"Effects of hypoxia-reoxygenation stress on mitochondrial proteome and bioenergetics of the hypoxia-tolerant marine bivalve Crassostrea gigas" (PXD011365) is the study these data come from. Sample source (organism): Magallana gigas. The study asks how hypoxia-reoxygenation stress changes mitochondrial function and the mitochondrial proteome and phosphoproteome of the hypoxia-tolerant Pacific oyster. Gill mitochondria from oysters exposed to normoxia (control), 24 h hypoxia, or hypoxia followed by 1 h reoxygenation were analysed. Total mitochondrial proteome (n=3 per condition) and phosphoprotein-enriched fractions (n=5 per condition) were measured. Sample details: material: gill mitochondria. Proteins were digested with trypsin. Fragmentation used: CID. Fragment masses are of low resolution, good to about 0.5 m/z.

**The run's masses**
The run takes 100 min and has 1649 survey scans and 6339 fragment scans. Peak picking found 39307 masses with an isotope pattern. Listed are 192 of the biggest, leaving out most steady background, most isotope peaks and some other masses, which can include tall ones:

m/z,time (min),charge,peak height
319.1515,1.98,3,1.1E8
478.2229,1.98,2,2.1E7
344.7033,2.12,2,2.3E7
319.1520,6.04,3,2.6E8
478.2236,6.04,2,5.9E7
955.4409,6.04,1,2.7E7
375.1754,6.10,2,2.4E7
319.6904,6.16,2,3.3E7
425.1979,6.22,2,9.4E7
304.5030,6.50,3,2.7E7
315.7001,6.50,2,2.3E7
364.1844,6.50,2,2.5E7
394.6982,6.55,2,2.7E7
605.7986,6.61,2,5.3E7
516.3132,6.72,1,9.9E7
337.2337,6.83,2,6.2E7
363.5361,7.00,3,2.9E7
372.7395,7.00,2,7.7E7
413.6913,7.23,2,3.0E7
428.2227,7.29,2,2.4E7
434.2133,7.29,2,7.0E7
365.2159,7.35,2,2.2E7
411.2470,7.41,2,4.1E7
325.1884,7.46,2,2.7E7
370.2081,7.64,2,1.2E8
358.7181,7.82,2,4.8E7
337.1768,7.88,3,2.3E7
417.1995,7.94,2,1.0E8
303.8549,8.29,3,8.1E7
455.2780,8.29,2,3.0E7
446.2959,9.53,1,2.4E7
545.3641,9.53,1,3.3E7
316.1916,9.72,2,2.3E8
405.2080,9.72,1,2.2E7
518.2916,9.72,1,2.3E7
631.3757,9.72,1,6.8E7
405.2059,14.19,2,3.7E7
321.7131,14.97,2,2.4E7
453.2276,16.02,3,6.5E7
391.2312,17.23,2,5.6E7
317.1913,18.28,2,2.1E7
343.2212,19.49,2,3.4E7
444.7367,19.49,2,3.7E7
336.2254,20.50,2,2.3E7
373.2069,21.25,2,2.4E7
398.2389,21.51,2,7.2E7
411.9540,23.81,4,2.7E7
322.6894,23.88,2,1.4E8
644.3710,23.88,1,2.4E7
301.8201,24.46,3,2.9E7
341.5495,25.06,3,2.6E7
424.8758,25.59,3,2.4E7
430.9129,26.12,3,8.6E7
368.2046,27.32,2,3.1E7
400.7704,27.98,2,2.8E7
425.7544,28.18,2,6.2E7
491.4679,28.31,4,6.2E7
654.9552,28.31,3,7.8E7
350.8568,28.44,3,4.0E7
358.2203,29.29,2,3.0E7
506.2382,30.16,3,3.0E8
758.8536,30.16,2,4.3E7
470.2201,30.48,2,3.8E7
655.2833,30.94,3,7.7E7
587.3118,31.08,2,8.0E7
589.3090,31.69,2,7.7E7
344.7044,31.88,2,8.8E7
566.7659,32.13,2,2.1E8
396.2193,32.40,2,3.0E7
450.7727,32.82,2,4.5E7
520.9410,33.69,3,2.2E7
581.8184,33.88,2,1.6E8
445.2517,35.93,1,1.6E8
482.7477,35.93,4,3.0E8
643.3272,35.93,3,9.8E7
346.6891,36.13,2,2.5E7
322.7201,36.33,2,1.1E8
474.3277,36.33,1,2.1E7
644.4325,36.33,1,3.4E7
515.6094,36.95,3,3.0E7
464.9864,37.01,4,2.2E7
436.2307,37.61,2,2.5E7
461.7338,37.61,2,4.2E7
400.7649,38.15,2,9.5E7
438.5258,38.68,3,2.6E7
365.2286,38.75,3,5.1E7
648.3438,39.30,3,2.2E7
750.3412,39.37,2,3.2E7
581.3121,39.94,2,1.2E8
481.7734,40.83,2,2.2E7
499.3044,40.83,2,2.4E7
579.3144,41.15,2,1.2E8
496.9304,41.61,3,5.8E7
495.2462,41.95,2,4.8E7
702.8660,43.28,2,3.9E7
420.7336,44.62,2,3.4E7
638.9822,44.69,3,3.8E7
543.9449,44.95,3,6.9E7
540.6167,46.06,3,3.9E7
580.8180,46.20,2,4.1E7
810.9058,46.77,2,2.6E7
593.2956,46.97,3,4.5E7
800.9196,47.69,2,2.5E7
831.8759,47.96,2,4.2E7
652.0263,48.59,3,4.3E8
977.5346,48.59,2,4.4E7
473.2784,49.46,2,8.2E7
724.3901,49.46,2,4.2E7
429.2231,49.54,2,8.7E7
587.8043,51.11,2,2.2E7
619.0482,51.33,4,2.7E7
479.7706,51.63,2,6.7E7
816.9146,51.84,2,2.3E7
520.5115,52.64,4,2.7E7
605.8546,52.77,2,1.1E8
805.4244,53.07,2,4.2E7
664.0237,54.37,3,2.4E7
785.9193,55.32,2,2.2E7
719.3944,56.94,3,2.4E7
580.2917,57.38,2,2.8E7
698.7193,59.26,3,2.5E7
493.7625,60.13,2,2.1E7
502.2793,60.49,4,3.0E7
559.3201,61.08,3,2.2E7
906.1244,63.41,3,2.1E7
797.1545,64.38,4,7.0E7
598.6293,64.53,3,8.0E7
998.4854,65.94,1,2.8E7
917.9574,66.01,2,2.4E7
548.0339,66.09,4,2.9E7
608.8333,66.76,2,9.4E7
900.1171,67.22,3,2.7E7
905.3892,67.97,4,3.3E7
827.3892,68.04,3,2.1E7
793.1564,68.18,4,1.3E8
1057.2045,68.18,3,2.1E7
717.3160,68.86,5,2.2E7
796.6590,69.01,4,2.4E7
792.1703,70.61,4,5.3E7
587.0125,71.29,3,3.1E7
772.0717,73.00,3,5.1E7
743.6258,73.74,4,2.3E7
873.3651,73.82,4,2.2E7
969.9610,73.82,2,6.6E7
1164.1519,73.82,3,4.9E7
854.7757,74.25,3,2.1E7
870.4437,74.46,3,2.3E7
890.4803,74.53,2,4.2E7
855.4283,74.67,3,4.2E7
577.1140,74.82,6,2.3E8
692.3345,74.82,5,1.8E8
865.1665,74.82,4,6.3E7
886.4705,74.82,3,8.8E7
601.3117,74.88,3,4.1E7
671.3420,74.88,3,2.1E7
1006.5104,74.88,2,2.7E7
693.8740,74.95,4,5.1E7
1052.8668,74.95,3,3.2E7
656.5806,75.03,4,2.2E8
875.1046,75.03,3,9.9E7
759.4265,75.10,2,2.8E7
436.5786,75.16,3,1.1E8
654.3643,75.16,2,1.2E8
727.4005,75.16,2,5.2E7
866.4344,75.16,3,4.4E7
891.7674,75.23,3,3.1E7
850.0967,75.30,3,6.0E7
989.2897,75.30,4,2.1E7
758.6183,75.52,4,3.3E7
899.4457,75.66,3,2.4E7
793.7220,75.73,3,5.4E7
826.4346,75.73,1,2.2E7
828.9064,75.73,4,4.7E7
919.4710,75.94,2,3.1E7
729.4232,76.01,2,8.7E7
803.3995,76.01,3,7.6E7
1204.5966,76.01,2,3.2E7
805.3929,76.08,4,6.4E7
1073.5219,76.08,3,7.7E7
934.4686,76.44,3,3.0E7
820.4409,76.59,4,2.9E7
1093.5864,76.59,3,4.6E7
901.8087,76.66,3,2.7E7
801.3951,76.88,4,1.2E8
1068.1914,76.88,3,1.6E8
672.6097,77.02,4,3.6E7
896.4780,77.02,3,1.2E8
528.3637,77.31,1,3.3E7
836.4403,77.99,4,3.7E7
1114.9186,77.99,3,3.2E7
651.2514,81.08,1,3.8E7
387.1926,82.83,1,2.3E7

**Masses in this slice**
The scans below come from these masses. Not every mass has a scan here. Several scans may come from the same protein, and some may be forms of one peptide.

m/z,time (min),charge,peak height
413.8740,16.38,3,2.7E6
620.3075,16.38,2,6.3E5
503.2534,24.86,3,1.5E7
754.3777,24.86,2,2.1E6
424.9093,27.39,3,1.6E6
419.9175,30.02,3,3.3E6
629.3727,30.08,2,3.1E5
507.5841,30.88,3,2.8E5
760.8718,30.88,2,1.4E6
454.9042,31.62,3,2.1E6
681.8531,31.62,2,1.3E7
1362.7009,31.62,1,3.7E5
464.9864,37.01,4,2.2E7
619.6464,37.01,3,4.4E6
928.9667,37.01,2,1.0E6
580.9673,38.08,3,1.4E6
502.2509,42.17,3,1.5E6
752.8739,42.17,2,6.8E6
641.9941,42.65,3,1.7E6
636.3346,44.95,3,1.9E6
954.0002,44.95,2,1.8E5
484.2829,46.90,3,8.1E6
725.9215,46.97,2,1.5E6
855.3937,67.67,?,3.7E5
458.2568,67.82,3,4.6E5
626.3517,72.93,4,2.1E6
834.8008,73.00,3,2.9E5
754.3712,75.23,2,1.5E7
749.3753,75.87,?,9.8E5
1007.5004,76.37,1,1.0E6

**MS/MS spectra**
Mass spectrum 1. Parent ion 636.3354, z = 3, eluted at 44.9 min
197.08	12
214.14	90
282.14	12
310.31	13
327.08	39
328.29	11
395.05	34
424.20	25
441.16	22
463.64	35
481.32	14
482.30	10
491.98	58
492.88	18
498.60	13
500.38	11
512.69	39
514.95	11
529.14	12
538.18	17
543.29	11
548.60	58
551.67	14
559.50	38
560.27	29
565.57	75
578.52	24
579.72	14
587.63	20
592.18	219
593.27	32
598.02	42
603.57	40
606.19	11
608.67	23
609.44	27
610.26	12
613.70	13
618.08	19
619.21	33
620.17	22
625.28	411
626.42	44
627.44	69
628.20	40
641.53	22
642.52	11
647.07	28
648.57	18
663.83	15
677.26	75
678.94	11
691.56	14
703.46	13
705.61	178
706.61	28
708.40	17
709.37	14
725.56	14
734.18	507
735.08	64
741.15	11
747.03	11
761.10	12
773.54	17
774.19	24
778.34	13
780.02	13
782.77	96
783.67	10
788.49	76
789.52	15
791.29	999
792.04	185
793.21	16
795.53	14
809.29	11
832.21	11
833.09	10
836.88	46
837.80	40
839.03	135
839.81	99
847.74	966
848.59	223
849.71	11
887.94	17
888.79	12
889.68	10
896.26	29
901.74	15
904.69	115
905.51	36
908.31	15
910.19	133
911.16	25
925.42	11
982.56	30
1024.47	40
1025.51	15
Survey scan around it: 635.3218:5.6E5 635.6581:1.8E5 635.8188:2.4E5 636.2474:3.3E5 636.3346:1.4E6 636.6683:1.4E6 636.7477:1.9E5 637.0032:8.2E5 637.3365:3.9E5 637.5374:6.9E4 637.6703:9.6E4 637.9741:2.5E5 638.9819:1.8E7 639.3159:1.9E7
Proposed sequence: VNINGGAVSIGHPIGMSGAR [firm, 99%]
From: a variant or close relative of acetyl-CoA C-acetyltransferase (CGI_10008443, K1QD23, Magallana gigas)
Annotation: 578.52 is y6, 788.49 is y8, 548.60 is y11^2, 592.18 is y12^2, 641.53 is y13^2, 705.61 is y15^2, 734.18 is y16^2, 791.29 is y17^2, 847.74 is y18^2, 904.69 is y19^2, 214.14 is b2, 441.16 is b4, 782.77 is y17-NH3^2, 789.52 is y8 iso1

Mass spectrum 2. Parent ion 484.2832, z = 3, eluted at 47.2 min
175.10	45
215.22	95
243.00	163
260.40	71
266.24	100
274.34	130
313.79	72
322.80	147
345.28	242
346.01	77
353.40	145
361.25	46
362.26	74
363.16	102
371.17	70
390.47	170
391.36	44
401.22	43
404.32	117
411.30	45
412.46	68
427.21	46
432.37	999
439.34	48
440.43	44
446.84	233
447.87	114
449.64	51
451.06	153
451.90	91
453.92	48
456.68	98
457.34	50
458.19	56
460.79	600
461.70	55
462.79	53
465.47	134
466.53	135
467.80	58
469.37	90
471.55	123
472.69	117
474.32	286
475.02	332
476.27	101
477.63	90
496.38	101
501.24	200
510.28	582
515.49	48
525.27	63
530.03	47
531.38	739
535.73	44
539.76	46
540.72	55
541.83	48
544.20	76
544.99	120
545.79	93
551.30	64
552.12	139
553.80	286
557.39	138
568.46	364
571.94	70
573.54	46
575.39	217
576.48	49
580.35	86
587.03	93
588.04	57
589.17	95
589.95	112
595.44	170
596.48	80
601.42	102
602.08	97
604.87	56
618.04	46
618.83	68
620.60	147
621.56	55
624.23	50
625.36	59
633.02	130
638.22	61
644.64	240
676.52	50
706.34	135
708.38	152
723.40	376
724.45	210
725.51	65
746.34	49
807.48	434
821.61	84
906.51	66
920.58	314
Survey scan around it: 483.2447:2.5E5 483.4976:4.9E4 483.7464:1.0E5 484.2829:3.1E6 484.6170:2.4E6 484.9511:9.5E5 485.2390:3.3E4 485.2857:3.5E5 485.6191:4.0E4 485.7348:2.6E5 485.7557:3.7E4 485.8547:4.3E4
Proposed sequence: VSGLHDVVIVSAVR [firm, 99%]
From: acetyl-CoA C-acetyltransferase (CGI_10008443, K1QD23, Magallana gigas)
Annotation: 175.10 is y1, 274.34 is y2, 345.28 is y3, 432.37 is y4, 531.38 is y5, 266.24 is y5^2, 322.80 is y6^2, 633.02 is y12^2, 676.52 is y13^2, 708.38 is b7, 807.48 is b8, 404.32 is b8^2, 920.58 is b9, 460.79 is b9^2, 510.28 is b10^2, 553.80 is b11^2, 544.99 is b11-H2O^2, 580.35 is b12-H2O^2

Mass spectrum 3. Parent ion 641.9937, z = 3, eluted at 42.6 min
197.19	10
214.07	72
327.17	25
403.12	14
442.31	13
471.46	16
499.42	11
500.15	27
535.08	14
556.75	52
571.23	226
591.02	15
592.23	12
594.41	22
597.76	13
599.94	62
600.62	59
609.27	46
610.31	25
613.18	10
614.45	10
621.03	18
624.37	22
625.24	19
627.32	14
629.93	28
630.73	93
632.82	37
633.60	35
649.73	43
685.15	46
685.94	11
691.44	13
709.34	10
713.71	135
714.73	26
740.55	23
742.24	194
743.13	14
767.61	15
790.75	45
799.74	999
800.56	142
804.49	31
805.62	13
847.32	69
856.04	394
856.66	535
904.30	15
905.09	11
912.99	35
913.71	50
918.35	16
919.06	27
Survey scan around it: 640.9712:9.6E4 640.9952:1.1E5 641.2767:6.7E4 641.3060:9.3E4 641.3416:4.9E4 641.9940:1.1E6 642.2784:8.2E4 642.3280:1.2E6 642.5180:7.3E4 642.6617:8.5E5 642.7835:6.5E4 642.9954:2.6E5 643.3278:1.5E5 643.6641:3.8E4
Relative to scan 1, the neutral mass is about 16.97 Da heavier. Shared peaks include scan 1's b2. Shifted by that mass, divided by the ion's charge: that scan's y13^2 to 649.73, y15^2 to 713.71, y16^2 to 742.24, y17^2 to 799.74, y18^2 to 856.04.
Proposed sequence: VNIN(deam)GGAVSIGHPIGM(ox)SGAR [good, 90%]
From: a variant or close relative of acetyl-CoA C-acetyltransferase (CGI_10008443, K1QD23, Magallana gigas)
Annotation: 594.41 is y6, 804.49 is y8, 500.15 is y10^2, 599.94 is y12^2, 649.73 is y13^2, 685.15 is y14^2, 713.71 is y15^2, 742.24 is y16^2, 799.74 is y17^2, 856.04 is y18^2, 571.23 is y18^3, 912.99 is y19^2, 214.07 is b2, 327.17 is b3, 805.62 is y8 iso1

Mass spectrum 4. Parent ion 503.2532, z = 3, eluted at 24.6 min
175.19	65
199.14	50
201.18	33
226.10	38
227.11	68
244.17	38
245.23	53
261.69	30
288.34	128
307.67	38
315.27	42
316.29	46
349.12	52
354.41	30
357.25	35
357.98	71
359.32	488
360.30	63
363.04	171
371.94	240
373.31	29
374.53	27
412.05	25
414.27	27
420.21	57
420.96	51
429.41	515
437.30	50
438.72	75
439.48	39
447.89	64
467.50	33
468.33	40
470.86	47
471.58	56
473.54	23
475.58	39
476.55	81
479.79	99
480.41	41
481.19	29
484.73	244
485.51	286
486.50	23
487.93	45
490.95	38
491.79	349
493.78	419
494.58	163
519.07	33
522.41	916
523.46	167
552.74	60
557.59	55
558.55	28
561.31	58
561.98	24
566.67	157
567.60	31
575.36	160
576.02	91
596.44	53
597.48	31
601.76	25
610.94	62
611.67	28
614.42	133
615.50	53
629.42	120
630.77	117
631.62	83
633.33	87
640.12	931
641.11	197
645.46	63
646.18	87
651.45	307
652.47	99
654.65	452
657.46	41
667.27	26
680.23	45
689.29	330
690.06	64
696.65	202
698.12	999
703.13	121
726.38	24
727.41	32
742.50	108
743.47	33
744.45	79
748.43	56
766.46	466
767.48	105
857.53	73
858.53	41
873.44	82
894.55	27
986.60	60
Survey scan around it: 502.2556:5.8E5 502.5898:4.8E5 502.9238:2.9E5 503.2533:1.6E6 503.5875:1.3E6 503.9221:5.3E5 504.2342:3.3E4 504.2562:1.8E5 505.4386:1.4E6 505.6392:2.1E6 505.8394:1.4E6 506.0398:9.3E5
Proposed sequence: ISRQEQDEYAIR [firm, 99%]
From: acetyl-CoA C-acetyltransferase (CGI_10008443, K1QD23, Magallana gigas)
Annotation: 175.19 is y1, 288.34 is y2, 359.32 is y3, 522.41 is y4, 651.45 is y5, 766.46 is y6, 894.55 is y7, 447.89 is y7^2, 654.65 is y10^2, 698.12 is y11^2, 201.18 is b2, 357.25 is b3, 614.42 is b5, 742.50 is b6, 371.94 is b6^2, 857.53 is b7, 429.41 is b7^2, 986.60 is b8, 493.78 is b8^2, 575.36 is b9^2, 633.33 is y5-H2O, 468.33 is b4-NH3, 596.44 is b5-H2O, 484.73 is b8-H2O^2, 485.51 is b4 or b8-NH3^2, 360.30 is y3 iso1, 523.46 is y4 iso1, 615.50 is b5 iso1, 652.47 is y5 iso1, 743.47 is b6 iso1, 767.48 is y6 iso1, 858.53 is b7 iso1

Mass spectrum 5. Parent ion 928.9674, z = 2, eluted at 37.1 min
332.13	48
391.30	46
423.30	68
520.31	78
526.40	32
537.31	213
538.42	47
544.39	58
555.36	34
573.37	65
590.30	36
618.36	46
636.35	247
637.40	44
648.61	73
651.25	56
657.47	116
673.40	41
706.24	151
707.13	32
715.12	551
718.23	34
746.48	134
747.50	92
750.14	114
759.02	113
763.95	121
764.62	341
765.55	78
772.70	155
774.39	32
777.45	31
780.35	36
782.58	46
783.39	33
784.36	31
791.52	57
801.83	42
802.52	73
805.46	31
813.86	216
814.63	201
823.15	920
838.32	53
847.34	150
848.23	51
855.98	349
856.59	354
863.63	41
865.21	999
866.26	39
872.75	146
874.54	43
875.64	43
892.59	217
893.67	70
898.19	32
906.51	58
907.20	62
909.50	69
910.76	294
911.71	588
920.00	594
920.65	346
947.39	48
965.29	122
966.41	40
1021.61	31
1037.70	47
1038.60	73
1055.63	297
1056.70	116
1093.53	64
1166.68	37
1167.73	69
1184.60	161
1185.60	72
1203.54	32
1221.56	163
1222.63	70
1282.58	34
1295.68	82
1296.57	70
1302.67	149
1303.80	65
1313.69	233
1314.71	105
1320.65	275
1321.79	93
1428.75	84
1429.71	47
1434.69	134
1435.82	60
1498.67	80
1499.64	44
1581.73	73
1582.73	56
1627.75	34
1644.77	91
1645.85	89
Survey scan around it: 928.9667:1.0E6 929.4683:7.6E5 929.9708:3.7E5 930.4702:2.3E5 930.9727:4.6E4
Proposed sequence: IVTDDEEYKKVNFEK [firm, 99%]
From: acetyl-CoA C-acetyltransferase (CGI_10008443, K1QD23, Magallana gigas)
Annotation: 423.30 is y3, 537.31 is y4, 636.35 is y5, 764.62 is y6, 892.59 is y7, 1055.63 is y8, 1184.60 is y9, 1313.69 is y10, 657.47 is y10^2, 1428.75 is y11, 715.12 is y11^2, 772.70 is y12^2, 1644.77 is y13, 823.15 is y13^2, 872.75 is y14^2, 544.39 is b5, 673.40 is b6, 965.29 is b8, 1093.53 is b9, 1221.56 is b10, 1320.65 is b11, 1434.69 is b12, 1581.73 is b13, 855.98 is b14^2, 520.31 is y4-NH3, 618.36 is y5-H2O, 746.48 is y6-H2O, 874.54 is y7-H2O, 1038.60 is y8-NH3, 1166.68 is y9-H2O, 1295.68 is y10-H2O, 1627.75 is y13-NH3, 813.86 is y13-H2O^2, 526.40 is b5-H2O, 947.39 is b8-H2O, 1203.54 is b10-H2O, 1302.67 is b11-H2O, 774.39 is a7, 920.00 is prec-H2O^2, 538.42 is y4 iso1, 637.40 is y5 iso1, 765.55 is y6 iso1, 893.67 is y7 iso1, 966.41 is b8 iso1, 1056.70 is y8 iso1, 1185.60 is y9 iso1, 1222.63 is b10 iso1, 1314.71 is y10 iso1, 1321.79 is b11 iso1, 1429.71 is y11 iso1, 1435.82 is b12 iso1, 1582.73 is b13 iso1, 1645.85 is y13 iso1

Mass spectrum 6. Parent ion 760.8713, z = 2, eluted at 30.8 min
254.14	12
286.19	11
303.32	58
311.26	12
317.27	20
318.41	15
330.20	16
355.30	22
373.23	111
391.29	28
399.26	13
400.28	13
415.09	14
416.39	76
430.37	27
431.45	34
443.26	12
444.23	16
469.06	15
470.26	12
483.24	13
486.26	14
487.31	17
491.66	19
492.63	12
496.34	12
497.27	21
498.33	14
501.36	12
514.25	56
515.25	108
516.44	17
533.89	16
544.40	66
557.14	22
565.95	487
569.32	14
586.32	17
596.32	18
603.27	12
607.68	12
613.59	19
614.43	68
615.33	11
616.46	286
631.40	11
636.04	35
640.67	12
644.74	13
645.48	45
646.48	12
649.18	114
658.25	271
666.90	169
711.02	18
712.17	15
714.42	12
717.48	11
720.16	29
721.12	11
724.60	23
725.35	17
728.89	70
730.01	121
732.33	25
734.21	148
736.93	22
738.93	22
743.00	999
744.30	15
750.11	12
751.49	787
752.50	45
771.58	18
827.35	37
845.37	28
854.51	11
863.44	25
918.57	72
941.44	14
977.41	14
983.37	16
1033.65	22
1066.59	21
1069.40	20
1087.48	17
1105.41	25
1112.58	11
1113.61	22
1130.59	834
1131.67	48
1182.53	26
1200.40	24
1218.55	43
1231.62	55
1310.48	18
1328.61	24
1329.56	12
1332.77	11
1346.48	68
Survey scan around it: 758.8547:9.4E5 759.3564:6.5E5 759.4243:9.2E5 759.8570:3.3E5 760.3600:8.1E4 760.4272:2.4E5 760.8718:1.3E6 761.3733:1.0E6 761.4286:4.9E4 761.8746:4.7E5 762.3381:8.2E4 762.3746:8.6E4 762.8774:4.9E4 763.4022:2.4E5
Proposed sequence: STTTPDM(ox)INQIQR [firm, 99%]
From: Carbohydrate kinase domain-containing protein (CGI_10016816, K1RM86, Magallana gigas)
Annotation: 303.32 is y2, 416.39 is y3, 544.40 is y4, 658.25 is y5, 918.57 is y7, 1033.65 is y8, 1130.59 is y9, 565.95 is y9^2, 1231.62 is y10, 616.46 is y10^2, 666.90 is y11^2, 391.29 is b4, 863.44 is b8, 1105.41 is b10, 1218.55 is b11, 1346.48 is b12, 1113.61 is y9-NH3, 373.23 is b4-H2O, 732.33 is b7-H2O, 845.37 is b8-H2O, 1328.61 is b12-H2O, 751.49 is prec-H2O^2, 1131.67 is y9 iso1

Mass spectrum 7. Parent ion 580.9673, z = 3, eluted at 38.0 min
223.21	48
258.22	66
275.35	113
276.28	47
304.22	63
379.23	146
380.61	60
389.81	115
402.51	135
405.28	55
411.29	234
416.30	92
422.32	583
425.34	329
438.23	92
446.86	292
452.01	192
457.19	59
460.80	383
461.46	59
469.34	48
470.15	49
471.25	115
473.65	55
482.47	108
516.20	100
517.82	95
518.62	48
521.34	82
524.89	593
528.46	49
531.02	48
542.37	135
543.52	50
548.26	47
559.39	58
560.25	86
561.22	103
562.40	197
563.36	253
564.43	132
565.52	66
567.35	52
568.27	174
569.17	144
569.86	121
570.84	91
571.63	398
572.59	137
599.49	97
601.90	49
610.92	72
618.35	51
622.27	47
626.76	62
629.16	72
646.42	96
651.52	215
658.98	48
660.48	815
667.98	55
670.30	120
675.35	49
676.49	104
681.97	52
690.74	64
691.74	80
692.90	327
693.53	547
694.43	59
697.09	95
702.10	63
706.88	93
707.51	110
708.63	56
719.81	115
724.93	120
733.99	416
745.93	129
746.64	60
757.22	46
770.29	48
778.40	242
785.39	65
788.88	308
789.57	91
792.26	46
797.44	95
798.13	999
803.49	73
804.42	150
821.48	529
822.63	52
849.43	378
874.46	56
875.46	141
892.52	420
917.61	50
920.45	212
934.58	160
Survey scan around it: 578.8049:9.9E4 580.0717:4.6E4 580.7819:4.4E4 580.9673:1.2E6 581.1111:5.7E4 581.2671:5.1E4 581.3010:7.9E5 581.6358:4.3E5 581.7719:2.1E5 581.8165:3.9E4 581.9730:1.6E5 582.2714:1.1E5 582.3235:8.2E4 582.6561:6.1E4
Proposed sequence: SYKLSQAAAQDGVFQK [firm, 99%]
From: acetyl-CoA C-acetyltransferase (CGI_10008443, K1QD23, Magallana gigas)
Annotation: 275.35 is y2, 422.32 is y3, 521.34 is y4, 693.53 is y6, 821.48 is y7, 892.52 is y8, 446.86 is y8^2, 482.47 is y9^2, 517.82 is y10^2, 681.97 is y13^2, 745.93 is y14^2, 379.23 is b3, 707.51 is b6, 778.40 is b7, 389.81 is b7^2, 849.43 is b8, 425.34 is b8^2, 920.45 is b9, 460.80 is b9^2, 524.89 is b10^2, 610.92 is b12^2, 660.48 is b13^2, 733.99 is b14^2, 798.13 is b15^2, 560.25 is y5-H2O, 675.35 is y6-H2O, 804.42 is y7-NH3, 562.40 is b5-NH3, 651.52 is b13-H2O^2, 788.88 is b15-H2O^2, 223.21 is a2, 694.43 is y6 iso1, 708.63 is b6 iso1, 822.63 is y7 iso1

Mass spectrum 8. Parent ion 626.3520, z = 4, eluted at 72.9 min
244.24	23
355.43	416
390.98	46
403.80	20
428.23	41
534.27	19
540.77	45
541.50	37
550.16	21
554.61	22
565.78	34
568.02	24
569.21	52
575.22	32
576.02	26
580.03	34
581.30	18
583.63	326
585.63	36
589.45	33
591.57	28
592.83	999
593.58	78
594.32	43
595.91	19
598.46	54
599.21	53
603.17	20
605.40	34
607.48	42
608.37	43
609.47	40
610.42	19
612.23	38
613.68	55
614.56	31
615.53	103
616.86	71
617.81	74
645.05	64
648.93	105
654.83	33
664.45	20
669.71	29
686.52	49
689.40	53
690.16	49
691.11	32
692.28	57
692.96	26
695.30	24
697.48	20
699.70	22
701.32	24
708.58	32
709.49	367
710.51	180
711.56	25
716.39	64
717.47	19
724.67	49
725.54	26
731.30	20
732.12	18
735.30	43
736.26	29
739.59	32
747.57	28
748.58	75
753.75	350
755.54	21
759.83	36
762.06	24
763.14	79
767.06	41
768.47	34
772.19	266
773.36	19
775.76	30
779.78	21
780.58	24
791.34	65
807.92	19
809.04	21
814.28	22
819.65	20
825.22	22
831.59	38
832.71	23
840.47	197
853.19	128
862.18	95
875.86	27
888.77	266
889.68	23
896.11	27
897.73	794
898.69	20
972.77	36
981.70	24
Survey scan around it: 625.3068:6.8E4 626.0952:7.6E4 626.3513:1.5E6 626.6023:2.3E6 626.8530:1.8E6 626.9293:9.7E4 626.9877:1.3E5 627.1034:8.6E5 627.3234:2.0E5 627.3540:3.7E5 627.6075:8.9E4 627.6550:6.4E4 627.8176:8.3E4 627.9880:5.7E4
Proposed sequence: ILGFADAARHPIDFPTAPALAIPK [firm, 99%]
From: acetyl-CoA C-acetyltransferase (CGI_10008443, K1QD23, Magallana gigas)
Annotation: 244.24 is y2, 428.23 is y4, 709.49 is y7, 355.43 is y7^2, 780.58 is y8, 862.18 is b16^2, 897.73 is b17^2, 853.19 is b16-H2O^2, 888.77 is b17-H2O^2, 648.93 is b19-H2O^3, 710.51 is y7 iso1

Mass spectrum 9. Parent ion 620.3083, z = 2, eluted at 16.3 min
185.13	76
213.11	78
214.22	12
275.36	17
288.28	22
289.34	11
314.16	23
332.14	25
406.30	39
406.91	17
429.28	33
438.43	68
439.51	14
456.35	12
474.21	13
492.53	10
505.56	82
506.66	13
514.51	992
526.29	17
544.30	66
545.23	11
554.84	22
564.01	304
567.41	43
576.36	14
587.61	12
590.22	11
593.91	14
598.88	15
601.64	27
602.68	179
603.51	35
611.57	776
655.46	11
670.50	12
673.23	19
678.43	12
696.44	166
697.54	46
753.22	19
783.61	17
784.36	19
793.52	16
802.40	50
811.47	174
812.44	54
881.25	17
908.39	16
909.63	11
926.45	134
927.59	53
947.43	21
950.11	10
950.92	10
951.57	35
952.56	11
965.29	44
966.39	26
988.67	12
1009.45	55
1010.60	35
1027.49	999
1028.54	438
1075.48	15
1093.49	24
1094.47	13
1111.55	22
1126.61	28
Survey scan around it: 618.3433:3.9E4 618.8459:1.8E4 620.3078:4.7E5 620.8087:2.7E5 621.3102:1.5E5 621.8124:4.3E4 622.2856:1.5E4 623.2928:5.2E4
Compared with scan 5, this peptide measures about 617.32 Da lighter. Recurring here: that scan's b5 and b9. Moved by the same mass, divided by the ion's charge: that scan's y8 to 438.43 (y3 here), y9 to 567.41 (y4 here), y10 to 696.44 (y5 here), y11 to 811.47 (y6 here), y11^2 to 406.30 (y6^2 here).
Proposed sequence: IVTDDEEYKK [firm, 99%]
From: acetyl-CoA C-acetyltransferase (CGI_10008443, K1QD23, Magallana gigas)
Annotation: 438.43 is y3, 567.41 is y4, 696.44 is y5, 811.47 is y6, 406.30 is y6^2, 926.45 is y7, 1027.49 is y8, 514.51 is y8^2, 1126.61 is y9, 564.01 is y9^2, 213.11 is b2, 314.16 is b3, 429.28 is b4, 544.30 is b5, 802.40 is b7, 1093.49 is b9, 1009.45 is y8-H2O, 505.56 is y8-H2O^2, 554.84 is y9-H2O^2, 947.43 is b8-H2O, 185.13 is a2, 611.57 is prec-H2O^2, 439.51 is y3 iso1, 545.23 is b5 iso1, 697.54 is y5 iso1, 812.44 is y6 iso1, 927.59 is y7 iso1, 1010.60 is y8-H2O iso1, 1028.54 is y8 iso1, 1094.47 is b9 iso1

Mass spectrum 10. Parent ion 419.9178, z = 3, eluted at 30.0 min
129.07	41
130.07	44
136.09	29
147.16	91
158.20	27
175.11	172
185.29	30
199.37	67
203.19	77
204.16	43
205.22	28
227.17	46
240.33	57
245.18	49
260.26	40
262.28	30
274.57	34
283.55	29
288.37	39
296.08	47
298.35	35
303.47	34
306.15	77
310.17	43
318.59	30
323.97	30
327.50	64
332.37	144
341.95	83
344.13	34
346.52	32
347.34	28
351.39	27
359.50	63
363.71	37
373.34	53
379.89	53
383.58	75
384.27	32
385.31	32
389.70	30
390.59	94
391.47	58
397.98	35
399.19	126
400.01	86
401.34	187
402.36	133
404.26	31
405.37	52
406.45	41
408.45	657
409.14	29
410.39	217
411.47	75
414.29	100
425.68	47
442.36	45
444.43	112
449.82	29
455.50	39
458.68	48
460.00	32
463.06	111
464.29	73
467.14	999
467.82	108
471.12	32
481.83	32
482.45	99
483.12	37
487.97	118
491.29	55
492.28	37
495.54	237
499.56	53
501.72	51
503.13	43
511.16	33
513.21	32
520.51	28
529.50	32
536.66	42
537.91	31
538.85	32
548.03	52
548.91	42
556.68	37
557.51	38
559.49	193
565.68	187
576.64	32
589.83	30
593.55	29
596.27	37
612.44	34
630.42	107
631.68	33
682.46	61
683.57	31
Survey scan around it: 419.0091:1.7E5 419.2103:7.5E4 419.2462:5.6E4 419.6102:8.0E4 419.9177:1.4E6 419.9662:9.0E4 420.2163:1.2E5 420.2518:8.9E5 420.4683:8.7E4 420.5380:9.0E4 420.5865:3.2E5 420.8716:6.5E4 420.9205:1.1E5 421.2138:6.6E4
Proposed sequence: KKLEEADALLK [firm, 99%]
From: Tim44-like domain-containing protein (A0A8W8IC51, Magallana gigas)
Annotation: 147.16 is y1, 260.26 is y2, 373.34 is y3, 444.43 is y4, 559.49 is y5, 630.42 is y6, 565.68 is y10^2, 482.45 is b4-NH3, 414.29 is prec-H2O^3

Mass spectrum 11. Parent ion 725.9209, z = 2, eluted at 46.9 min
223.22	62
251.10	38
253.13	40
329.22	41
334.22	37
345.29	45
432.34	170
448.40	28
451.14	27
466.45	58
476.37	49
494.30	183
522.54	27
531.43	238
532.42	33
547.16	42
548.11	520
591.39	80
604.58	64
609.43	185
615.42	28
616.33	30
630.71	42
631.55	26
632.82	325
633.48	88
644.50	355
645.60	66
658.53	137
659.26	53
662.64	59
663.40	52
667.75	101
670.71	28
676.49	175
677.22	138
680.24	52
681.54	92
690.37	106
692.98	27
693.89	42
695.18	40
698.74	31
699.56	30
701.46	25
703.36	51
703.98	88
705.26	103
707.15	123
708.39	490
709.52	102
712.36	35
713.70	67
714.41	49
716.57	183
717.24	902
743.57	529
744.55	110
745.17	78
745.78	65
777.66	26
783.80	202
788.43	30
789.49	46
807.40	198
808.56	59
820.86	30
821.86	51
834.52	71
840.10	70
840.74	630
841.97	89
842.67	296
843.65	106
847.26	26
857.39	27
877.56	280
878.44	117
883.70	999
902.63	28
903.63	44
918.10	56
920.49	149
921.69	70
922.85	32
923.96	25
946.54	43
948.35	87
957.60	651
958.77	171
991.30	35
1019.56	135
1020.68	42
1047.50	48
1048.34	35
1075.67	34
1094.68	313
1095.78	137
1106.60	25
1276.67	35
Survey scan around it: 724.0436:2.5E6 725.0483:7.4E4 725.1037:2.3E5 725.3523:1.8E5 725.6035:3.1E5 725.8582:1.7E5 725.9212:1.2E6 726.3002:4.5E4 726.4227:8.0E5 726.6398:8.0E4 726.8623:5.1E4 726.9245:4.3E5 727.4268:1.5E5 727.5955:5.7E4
Same neutral mass as scan 2, in a different charge state and at about the same time. The peaks in common include that scan's b7, b8, b9, y3, y4, y5, y12^2 and y13^2.
Proposed sequence: VSGLHDVVIVSAVR [firm, 99%]
From: acetyl-CoA C-acetyltransferase (CGI_10008443, K1QD23, Magallana gigas)
Annotation: 345.29 is y3, 432.34 is y4, 531.43 is y5, 644.50 is y6, 743.57 is y7, 842.67 is y8, 957.60 is y9, 1094.68 is y10, 548.11 is y10^2, 632.82 is y12^2, 676.49 is y13^2, 494.30 is b5, 609.43 is b6, 708.39 is b7, 807.40 is b8, 920.49 is b9, 1019.56 is b10, 1106.60 is b11, 476.37 is b5-H2O, 591.39 is b6-H2O, 690.37 is b7-H2O, 789.49 is b8-H2O, 902.63 is b9-H2O, 329.22 is a4, 717.24 is prec-H2O^2, 532.42 is y5 iso1, 645.60 is y6 iso1, 709.52 is b7 iso1, 744.55 is y7 iso1, 808.56 is b8 iso1, 843.65 is y8 iso1, 958.77 is y9 iso1, 1020.68 is b10 iso1, 1095.78 is y10 iso1

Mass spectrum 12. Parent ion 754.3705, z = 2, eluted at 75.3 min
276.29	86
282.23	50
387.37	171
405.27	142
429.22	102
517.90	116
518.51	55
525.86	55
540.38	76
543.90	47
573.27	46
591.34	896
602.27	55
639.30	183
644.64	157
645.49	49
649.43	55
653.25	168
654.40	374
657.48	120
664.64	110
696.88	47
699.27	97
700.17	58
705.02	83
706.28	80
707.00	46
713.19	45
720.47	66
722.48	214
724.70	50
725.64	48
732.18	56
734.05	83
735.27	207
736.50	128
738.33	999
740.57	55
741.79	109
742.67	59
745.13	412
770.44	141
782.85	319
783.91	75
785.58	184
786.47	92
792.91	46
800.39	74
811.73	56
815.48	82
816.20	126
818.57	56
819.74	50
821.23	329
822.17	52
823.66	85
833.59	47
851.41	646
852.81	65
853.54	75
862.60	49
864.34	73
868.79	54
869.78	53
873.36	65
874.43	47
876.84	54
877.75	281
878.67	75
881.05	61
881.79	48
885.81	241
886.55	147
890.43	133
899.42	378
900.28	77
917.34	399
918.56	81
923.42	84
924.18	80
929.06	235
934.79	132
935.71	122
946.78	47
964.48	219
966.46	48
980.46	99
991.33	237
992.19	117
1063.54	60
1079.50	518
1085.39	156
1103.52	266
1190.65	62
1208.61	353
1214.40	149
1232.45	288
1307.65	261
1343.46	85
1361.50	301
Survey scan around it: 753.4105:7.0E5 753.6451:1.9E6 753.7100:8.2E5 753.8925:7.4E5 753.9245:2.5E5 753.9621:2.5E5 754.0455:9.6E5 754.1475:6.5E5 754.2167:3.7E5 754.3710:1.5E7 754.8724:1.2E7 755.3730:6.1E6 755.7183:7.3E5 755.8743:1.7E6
Proposed sequence: unidentified

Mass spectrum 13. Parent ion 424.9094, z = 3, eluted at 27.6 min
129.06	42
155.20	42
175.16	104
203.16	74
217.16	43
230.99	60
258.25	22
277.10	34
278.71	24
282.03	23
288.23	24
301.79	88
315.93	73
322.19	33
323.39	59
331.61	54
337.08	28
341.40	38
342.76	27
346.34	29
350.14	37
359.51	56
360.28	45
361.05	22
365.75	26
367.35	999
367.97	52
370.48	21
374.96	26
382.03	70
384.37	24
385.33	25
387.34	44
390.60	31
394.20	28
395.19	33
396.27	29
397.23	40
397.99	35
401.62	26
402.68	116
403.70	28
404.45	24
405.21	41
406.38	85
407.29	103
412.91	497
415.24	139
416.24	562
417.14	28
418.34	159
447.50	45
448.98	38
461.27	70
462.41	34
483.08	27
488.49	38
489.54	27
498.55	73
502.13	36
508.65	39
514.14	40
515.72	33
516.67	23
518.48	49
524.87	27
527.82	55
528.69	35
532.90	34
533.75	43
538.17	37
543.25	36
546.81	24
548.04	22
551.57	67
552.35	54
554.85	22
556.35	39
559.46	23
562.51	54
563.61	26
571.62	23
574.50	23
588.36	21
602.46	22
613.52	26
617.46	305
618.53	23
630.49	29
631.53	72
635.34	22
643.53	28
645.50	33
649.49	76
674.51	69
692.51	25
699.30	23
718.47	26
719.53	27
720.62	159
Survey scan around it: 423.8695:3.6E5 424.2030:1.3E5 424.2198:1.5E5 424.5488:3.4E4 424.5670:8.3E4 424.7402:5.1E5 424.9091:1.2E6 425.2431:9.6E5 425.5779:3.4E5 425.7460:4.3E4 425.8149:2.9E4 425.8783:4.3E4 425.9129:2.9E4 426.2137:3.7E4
Proposed sequence: no confident match

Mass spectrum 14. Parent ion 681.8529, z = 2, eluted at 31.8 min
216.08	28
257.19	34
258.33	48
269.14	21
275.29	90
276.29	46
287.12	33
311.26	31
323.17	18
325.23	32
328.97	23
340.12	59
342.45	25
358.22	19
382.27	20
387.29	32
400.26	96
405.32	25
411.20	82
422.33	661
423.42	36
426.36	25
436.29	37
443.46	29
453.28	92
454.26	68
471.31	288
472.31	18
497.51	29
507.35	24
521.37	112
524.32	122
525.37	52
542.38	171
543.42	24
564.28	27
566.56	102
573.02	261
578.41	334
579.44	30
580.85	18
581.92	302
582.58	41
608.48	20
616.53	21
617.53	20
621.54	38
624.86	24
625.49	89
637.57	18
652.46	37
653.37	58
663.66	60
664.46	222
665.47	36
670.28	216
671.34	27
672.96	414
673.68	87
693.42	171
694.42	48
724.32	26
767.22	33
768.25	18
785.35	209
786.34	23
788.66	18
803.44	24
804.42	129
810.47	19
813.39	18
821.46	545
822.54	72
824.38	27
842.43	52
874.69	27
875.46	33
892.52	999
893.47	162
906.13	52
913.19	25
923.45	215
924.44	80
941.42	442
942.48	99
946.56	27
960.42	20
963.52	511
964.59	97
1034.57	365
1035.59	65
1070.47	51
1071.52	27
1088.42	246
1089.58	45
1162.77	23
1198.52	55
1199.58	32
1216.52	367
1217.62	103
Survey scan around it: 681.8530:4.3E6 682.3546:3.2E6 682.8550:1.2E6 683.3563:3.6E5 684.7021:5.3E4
Relative to scan 7, this peptide measures about 378.19 Da lighter. Shared peaks include scan 7's y2, y3, y4, y6, y7 and y8. Shifted by that mass: scan 7's b7 to 400.26 (b4 here), b8 to 471.31 (b5 here), b9 to 542.38 (b6 here).
Proposed sequence: LSQAAAQDGVFQK [firm, 99%]
From: acetyl-CoA C-acetyltransferase (CGI_10008443, K1QD23, Magallana gigas)
Annotation: 275.29 is y2, 422.33 is y3, 521.37 is y4, 578.41 is y5, 693.42 is y6, 821.46 is y7, 411.20 is y7^2, 892.52 is y8, 963.52 is y9, 1034.57 is y10, 1162.77 is y11, 581.92 is y11^2, 625.49 is y12^2, 400.26 is b4, 471.31 is b5, 542.38 is b6, 670.28 is b7, 785.35 is b8, 842.43 is b9, 941.42 is b10, 1216.52 is b12, 257.19 is y2-H2O, 405.32 is y3-NH3, 803.44 is y7-H2O, 804.42 is y7-NH3, 875.46 is y8-NH3, 946.56 is y9-NH3, 573.02 is y11-H2O^2, 311.26 is b3-H2O, 382.27 is b4-H2O, 453.28 is b5-H2O, 524.32 is b6-H2O, 652.46 is b7-H2O, 653.37 is b7-NH3, 824.38 is b9-H2O, 923.45 is b10-H2O, 672.96 is prec-H2O^2, 673.68 is prec-NH3^2, 423.42 is y3 iso1, 472.31 is b5 iso1, 543.42 is b6 iso1, 579.44 is y5 iso1, 671.34 is b7 iso1, 694.42 is y6 iso1, 786.34 is b8 iso1, 822.54 is y7 iso1, 893.47 is y8 iso1, 942.48 is b10 iso1, 964.59 is y9 iso1, 1035.59 is y10 iso1, 1217.62 is b12 iso1

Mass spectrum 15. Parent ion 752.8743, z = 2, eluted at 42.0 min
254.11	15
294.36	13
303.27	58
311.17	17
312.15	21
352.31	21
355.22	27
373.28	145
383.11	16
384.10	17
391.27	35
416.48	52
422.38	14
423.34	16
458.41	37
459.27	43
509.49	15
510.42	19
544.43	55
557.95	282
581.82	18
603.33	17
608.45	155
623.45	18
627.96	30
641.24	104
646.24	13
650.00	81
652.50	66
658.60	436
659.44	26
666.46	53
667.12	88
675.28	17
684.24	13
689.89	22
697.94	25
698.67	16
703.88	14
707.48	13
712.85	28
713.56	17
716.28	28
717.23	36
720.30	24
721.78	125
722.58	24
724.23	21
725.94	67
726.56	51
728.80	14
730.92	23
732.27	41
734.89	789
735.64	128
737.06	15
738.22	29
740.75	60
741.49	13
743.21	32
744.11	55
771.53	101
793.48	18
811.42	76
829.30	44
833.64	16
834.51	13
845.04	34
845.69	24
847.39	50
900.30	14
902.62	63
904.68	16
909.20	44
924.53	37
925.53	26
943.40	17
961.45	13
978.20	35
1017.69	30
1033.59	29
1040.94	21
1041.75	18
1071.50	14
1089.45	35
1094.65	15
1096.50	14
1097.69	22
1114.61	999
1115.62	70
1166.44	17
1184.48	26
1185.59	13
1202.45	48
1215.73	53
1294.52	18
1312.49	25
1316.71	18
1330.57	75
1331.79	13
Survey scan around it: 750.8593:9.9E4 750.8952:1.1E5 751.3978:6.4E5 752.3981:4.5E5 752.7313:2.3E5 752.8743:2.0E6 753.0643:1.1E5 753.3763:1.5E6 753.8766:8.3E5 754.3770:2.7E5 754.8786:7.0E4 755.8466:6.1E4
Compared with scan 6, this peptide measures about 15.99 Da lighter. Recurring here: that scan's b4, y2, y3, y4 and y5. Shifted by that mass: scan 6's b8 to 847.39, b10 to 1089.45, y7 to 902.62, y8 to 1017.69, y9 to 1114.61.
Proposed sequence: STTTPDMINQIQR [firm, 99%]
From: Carbohydrate kinase domain-containing protein (CGI_10016816, K1RM86, Magallana gigas)
Annotation: 303.27 is y2, 416.48 is y3, 544.43 is y4, 658.60 is y5, 771.53 is y6, 902.62 is y7, 1017.69 is y8, 1114.61 is y9, 557.95 is y9^2, 1215.73 is y10, 608.45 is y10^2, 391.27 is b4, 847.39 is b8, 1089.45 is b10, 1097.69 is y9-NH3, 650.00 is y11-H2O^2, 373.28 is b4-H2O, 744.11 is prec-H2O^2, 659.44 is y5 iso1, 1115.62 is y9 iso1

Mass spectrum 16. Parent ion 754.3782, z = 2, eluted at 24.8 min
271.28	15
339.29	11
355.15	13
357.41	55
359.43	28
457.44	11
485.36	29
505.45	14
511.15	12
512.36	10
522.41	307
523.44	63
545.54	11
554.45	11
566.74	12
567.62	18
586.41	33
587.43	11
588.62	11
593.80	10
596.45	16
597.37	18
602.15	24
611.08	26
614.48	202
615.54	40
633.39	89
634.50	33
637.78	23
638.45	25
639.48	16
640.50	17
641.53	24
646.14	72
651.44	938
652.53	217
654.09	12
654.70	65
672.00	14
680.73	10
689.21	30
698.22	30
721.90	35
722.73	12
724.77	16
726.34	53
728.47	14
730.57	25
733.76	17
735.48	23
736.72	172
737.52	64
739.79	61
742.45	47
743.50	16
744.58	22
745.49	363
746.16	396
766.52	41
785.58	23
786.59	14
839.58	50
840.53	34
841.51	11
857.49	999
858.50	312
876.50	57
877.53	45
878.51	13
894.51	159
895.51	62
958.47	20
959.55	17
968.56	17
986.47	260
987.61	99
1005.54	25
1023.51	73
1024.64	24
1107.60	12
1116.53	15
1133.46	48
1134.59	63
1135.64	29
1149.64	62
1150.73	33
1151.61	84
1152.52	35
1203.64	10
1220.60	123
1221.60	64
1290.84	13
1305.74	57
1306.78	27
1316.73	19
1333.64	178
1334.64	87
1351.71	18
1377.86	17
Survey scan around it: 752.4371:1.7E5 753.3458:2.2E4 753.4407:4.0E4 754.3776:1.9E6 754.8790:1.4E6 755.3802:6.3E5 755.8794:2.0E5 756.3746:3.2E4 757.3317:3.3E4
The same neutral mass as scan 4, at another charge and at about the same time. The peaks in common include scan 4's b6, b7, b8, y3, y4, y5, y6 and y7.
Proposed sequence: ISRQEQDEYAIR [firm, 99%]
From: acetyl-CoA C-acetyltransferase (CGI_10008443, K1QD23, Magallana gigas)
Annotation: 359.43 is y3, 522.41 is y4, 651.44 is y5, 766.52 is y6, 894.51 is y7, 1023.51 is y8, 1151.61 is y9, 357.41 is b3, 485.36 is b4, 614.48 is b5, 742.45 is b6, 857.49 is b7, 986.47 is b8, 1149.64 is b9, 1220.60 is b10, 1333.64 is b11, 633.39 is y5-H2O, 876.50 is y7-H2O, 1005.54 is y8-H2O, 1134.59 is y9-NH3, 839.58 is b7-H2O, 586.41 is a5, 1305.74 is a11, 745.49 is prec-H2O^2, 523.44 is y4 iso1, 615.54 is b5 iso1, 634.50 is y5-H2O iso1, 652.53 is y5 iso1, 743.50 is b6 iso1, 858.50 is b7 iso1, 895.51 is y7 iso1, 987.61 is b8 iso1, 1024.64 is y8 iso1, 1135.64 is y9-NH3 iso1, 1150.73 is b9 iso1, 1152.52 is y9 iso1, 1221.60 is b10 iso1, 1334.64 is b11 iso1

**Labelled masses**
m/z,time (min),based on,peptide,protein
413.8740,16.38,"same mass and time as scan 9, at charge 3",IVTDDEEYKK,acetyl-CoA C-acetyltransferase (K1QD23)
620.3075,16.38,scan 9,IVTDDEEYKK,acetyl-CoA C-acetyltransferase (K1QD23)
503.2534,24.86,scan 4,ISRQEQDEYAIR,acetyl-CoA C-acetyltransferase (K1QD23)
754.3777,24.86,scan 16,ISRQEQDEYAIR,acetyl-CoA C-acetyltransferase (K1QD23)
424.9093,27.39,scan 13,no label,-
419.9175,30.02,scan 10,KKLEEADALLK,Tim44-like domain-containing protein (A0A8W8IC51)
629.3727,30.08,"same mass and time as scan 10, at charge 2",KKLEEADALLK,Tim44-like domain-containing protein (A0A8W8IC51)
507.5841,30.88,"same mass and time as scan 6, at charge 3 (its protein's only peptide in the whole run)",STTTPDM(ox)INQIQR,Carbohydrate kinase domain-containing protein (K1RM86) (rests on one peptide)
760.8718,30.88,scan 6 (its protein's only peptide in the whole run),STTTPDM(ox)INQIQR,Carbohydrate kinase domain-containing protein (K1RM86) (rests on one peptide)
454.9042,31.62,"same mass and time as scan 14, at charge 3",LSQAAAQDGVFQK,acetyl-CoA C-acetyltransferase (K1QD23)
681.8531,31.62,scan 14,LSQAAAQDGVFQK,acetyl-CoA C-acetyltransferase (K1QD23)
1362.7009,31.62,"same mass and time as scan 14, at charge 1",LSQAAAQDGVFQK,acetyl-CoA C-acetyltransferase (K1QD23)
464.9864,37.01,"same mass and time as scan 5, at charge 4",IVTDDEEYKKVNFEK,acetyl-CoA C-acetyltransferase (K1QD23)
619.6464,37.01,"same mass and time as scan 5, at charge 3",IVTDDEEYKKVNFEK,acetyl-CoA C-acetyltransferase (K1QD23)
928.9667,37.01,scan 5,IVTDDEEYKKVNFEK,acetyl-CoA C-acetyltransferase (K1QD23)
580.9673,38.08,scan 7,SYKLSQAAAQDGVFQK,acetyl-CoA C-acetyltransferase (K1QD23)
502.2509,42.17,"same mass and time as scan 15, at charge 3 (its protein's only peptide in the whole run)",STTTPDMINQIQR,Carbohydrate kinase domain-containing protein (K1RM86) (rests on one peptide)
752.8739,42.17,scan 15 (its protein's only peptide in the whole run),STTTPDMINQIQR,Carbohydrate kinase domain-containing protein (K1RM86) (rests on one peptide)
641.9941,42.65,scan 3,VNIN(deam)GGAVSIGHPIGM(ox)SGAR,a variant or close relative of acetyl-CoA C-acetyltransferase (K1QD23)
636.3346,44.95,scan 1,VNINGGAVSIGHPIGMSGAR,a variant or close relative of acetyl-CoA C-acetyltransferase (K1QD23)
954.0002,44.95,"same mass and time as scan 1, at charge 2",VNINGGAVSIGHPIGMSGAR,a variant or close relative of acetyl-CoA C-acetyltransferase (K1QD23)
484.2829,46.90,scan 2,VSGLHDVVIVSAVR,acetyl-CoA C-acetyltransferase (K1QD23)
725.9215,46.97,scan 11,VSGLHDVVIVSAVR,acetyl-CoA C-acetyltransferase (K1QD23)
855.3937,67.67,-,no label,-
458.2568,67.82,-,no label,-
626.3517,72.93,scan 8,ILGFADAARHPIDFPTAPALAIPK,acetyl-CoA C-acetyltransferase (K1QD23)
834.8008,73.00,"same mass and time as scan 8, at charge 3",ILGFADAARHPIDFPTAPALAIPK,acetyl-CoA C-acetyltransferase (K1QD23)
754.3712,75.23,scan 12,no label,-
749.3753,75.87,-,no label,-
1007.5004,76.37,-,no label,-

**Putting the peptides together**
- Scans 1, 2, 3, 4, 5, 7, 8, 9, 11, 14 and 16: 8 peptides of acetyl-CoA C-acetyltransferase (CGI_10008443, K1QD23, Magallana gigas) or of its close relatives.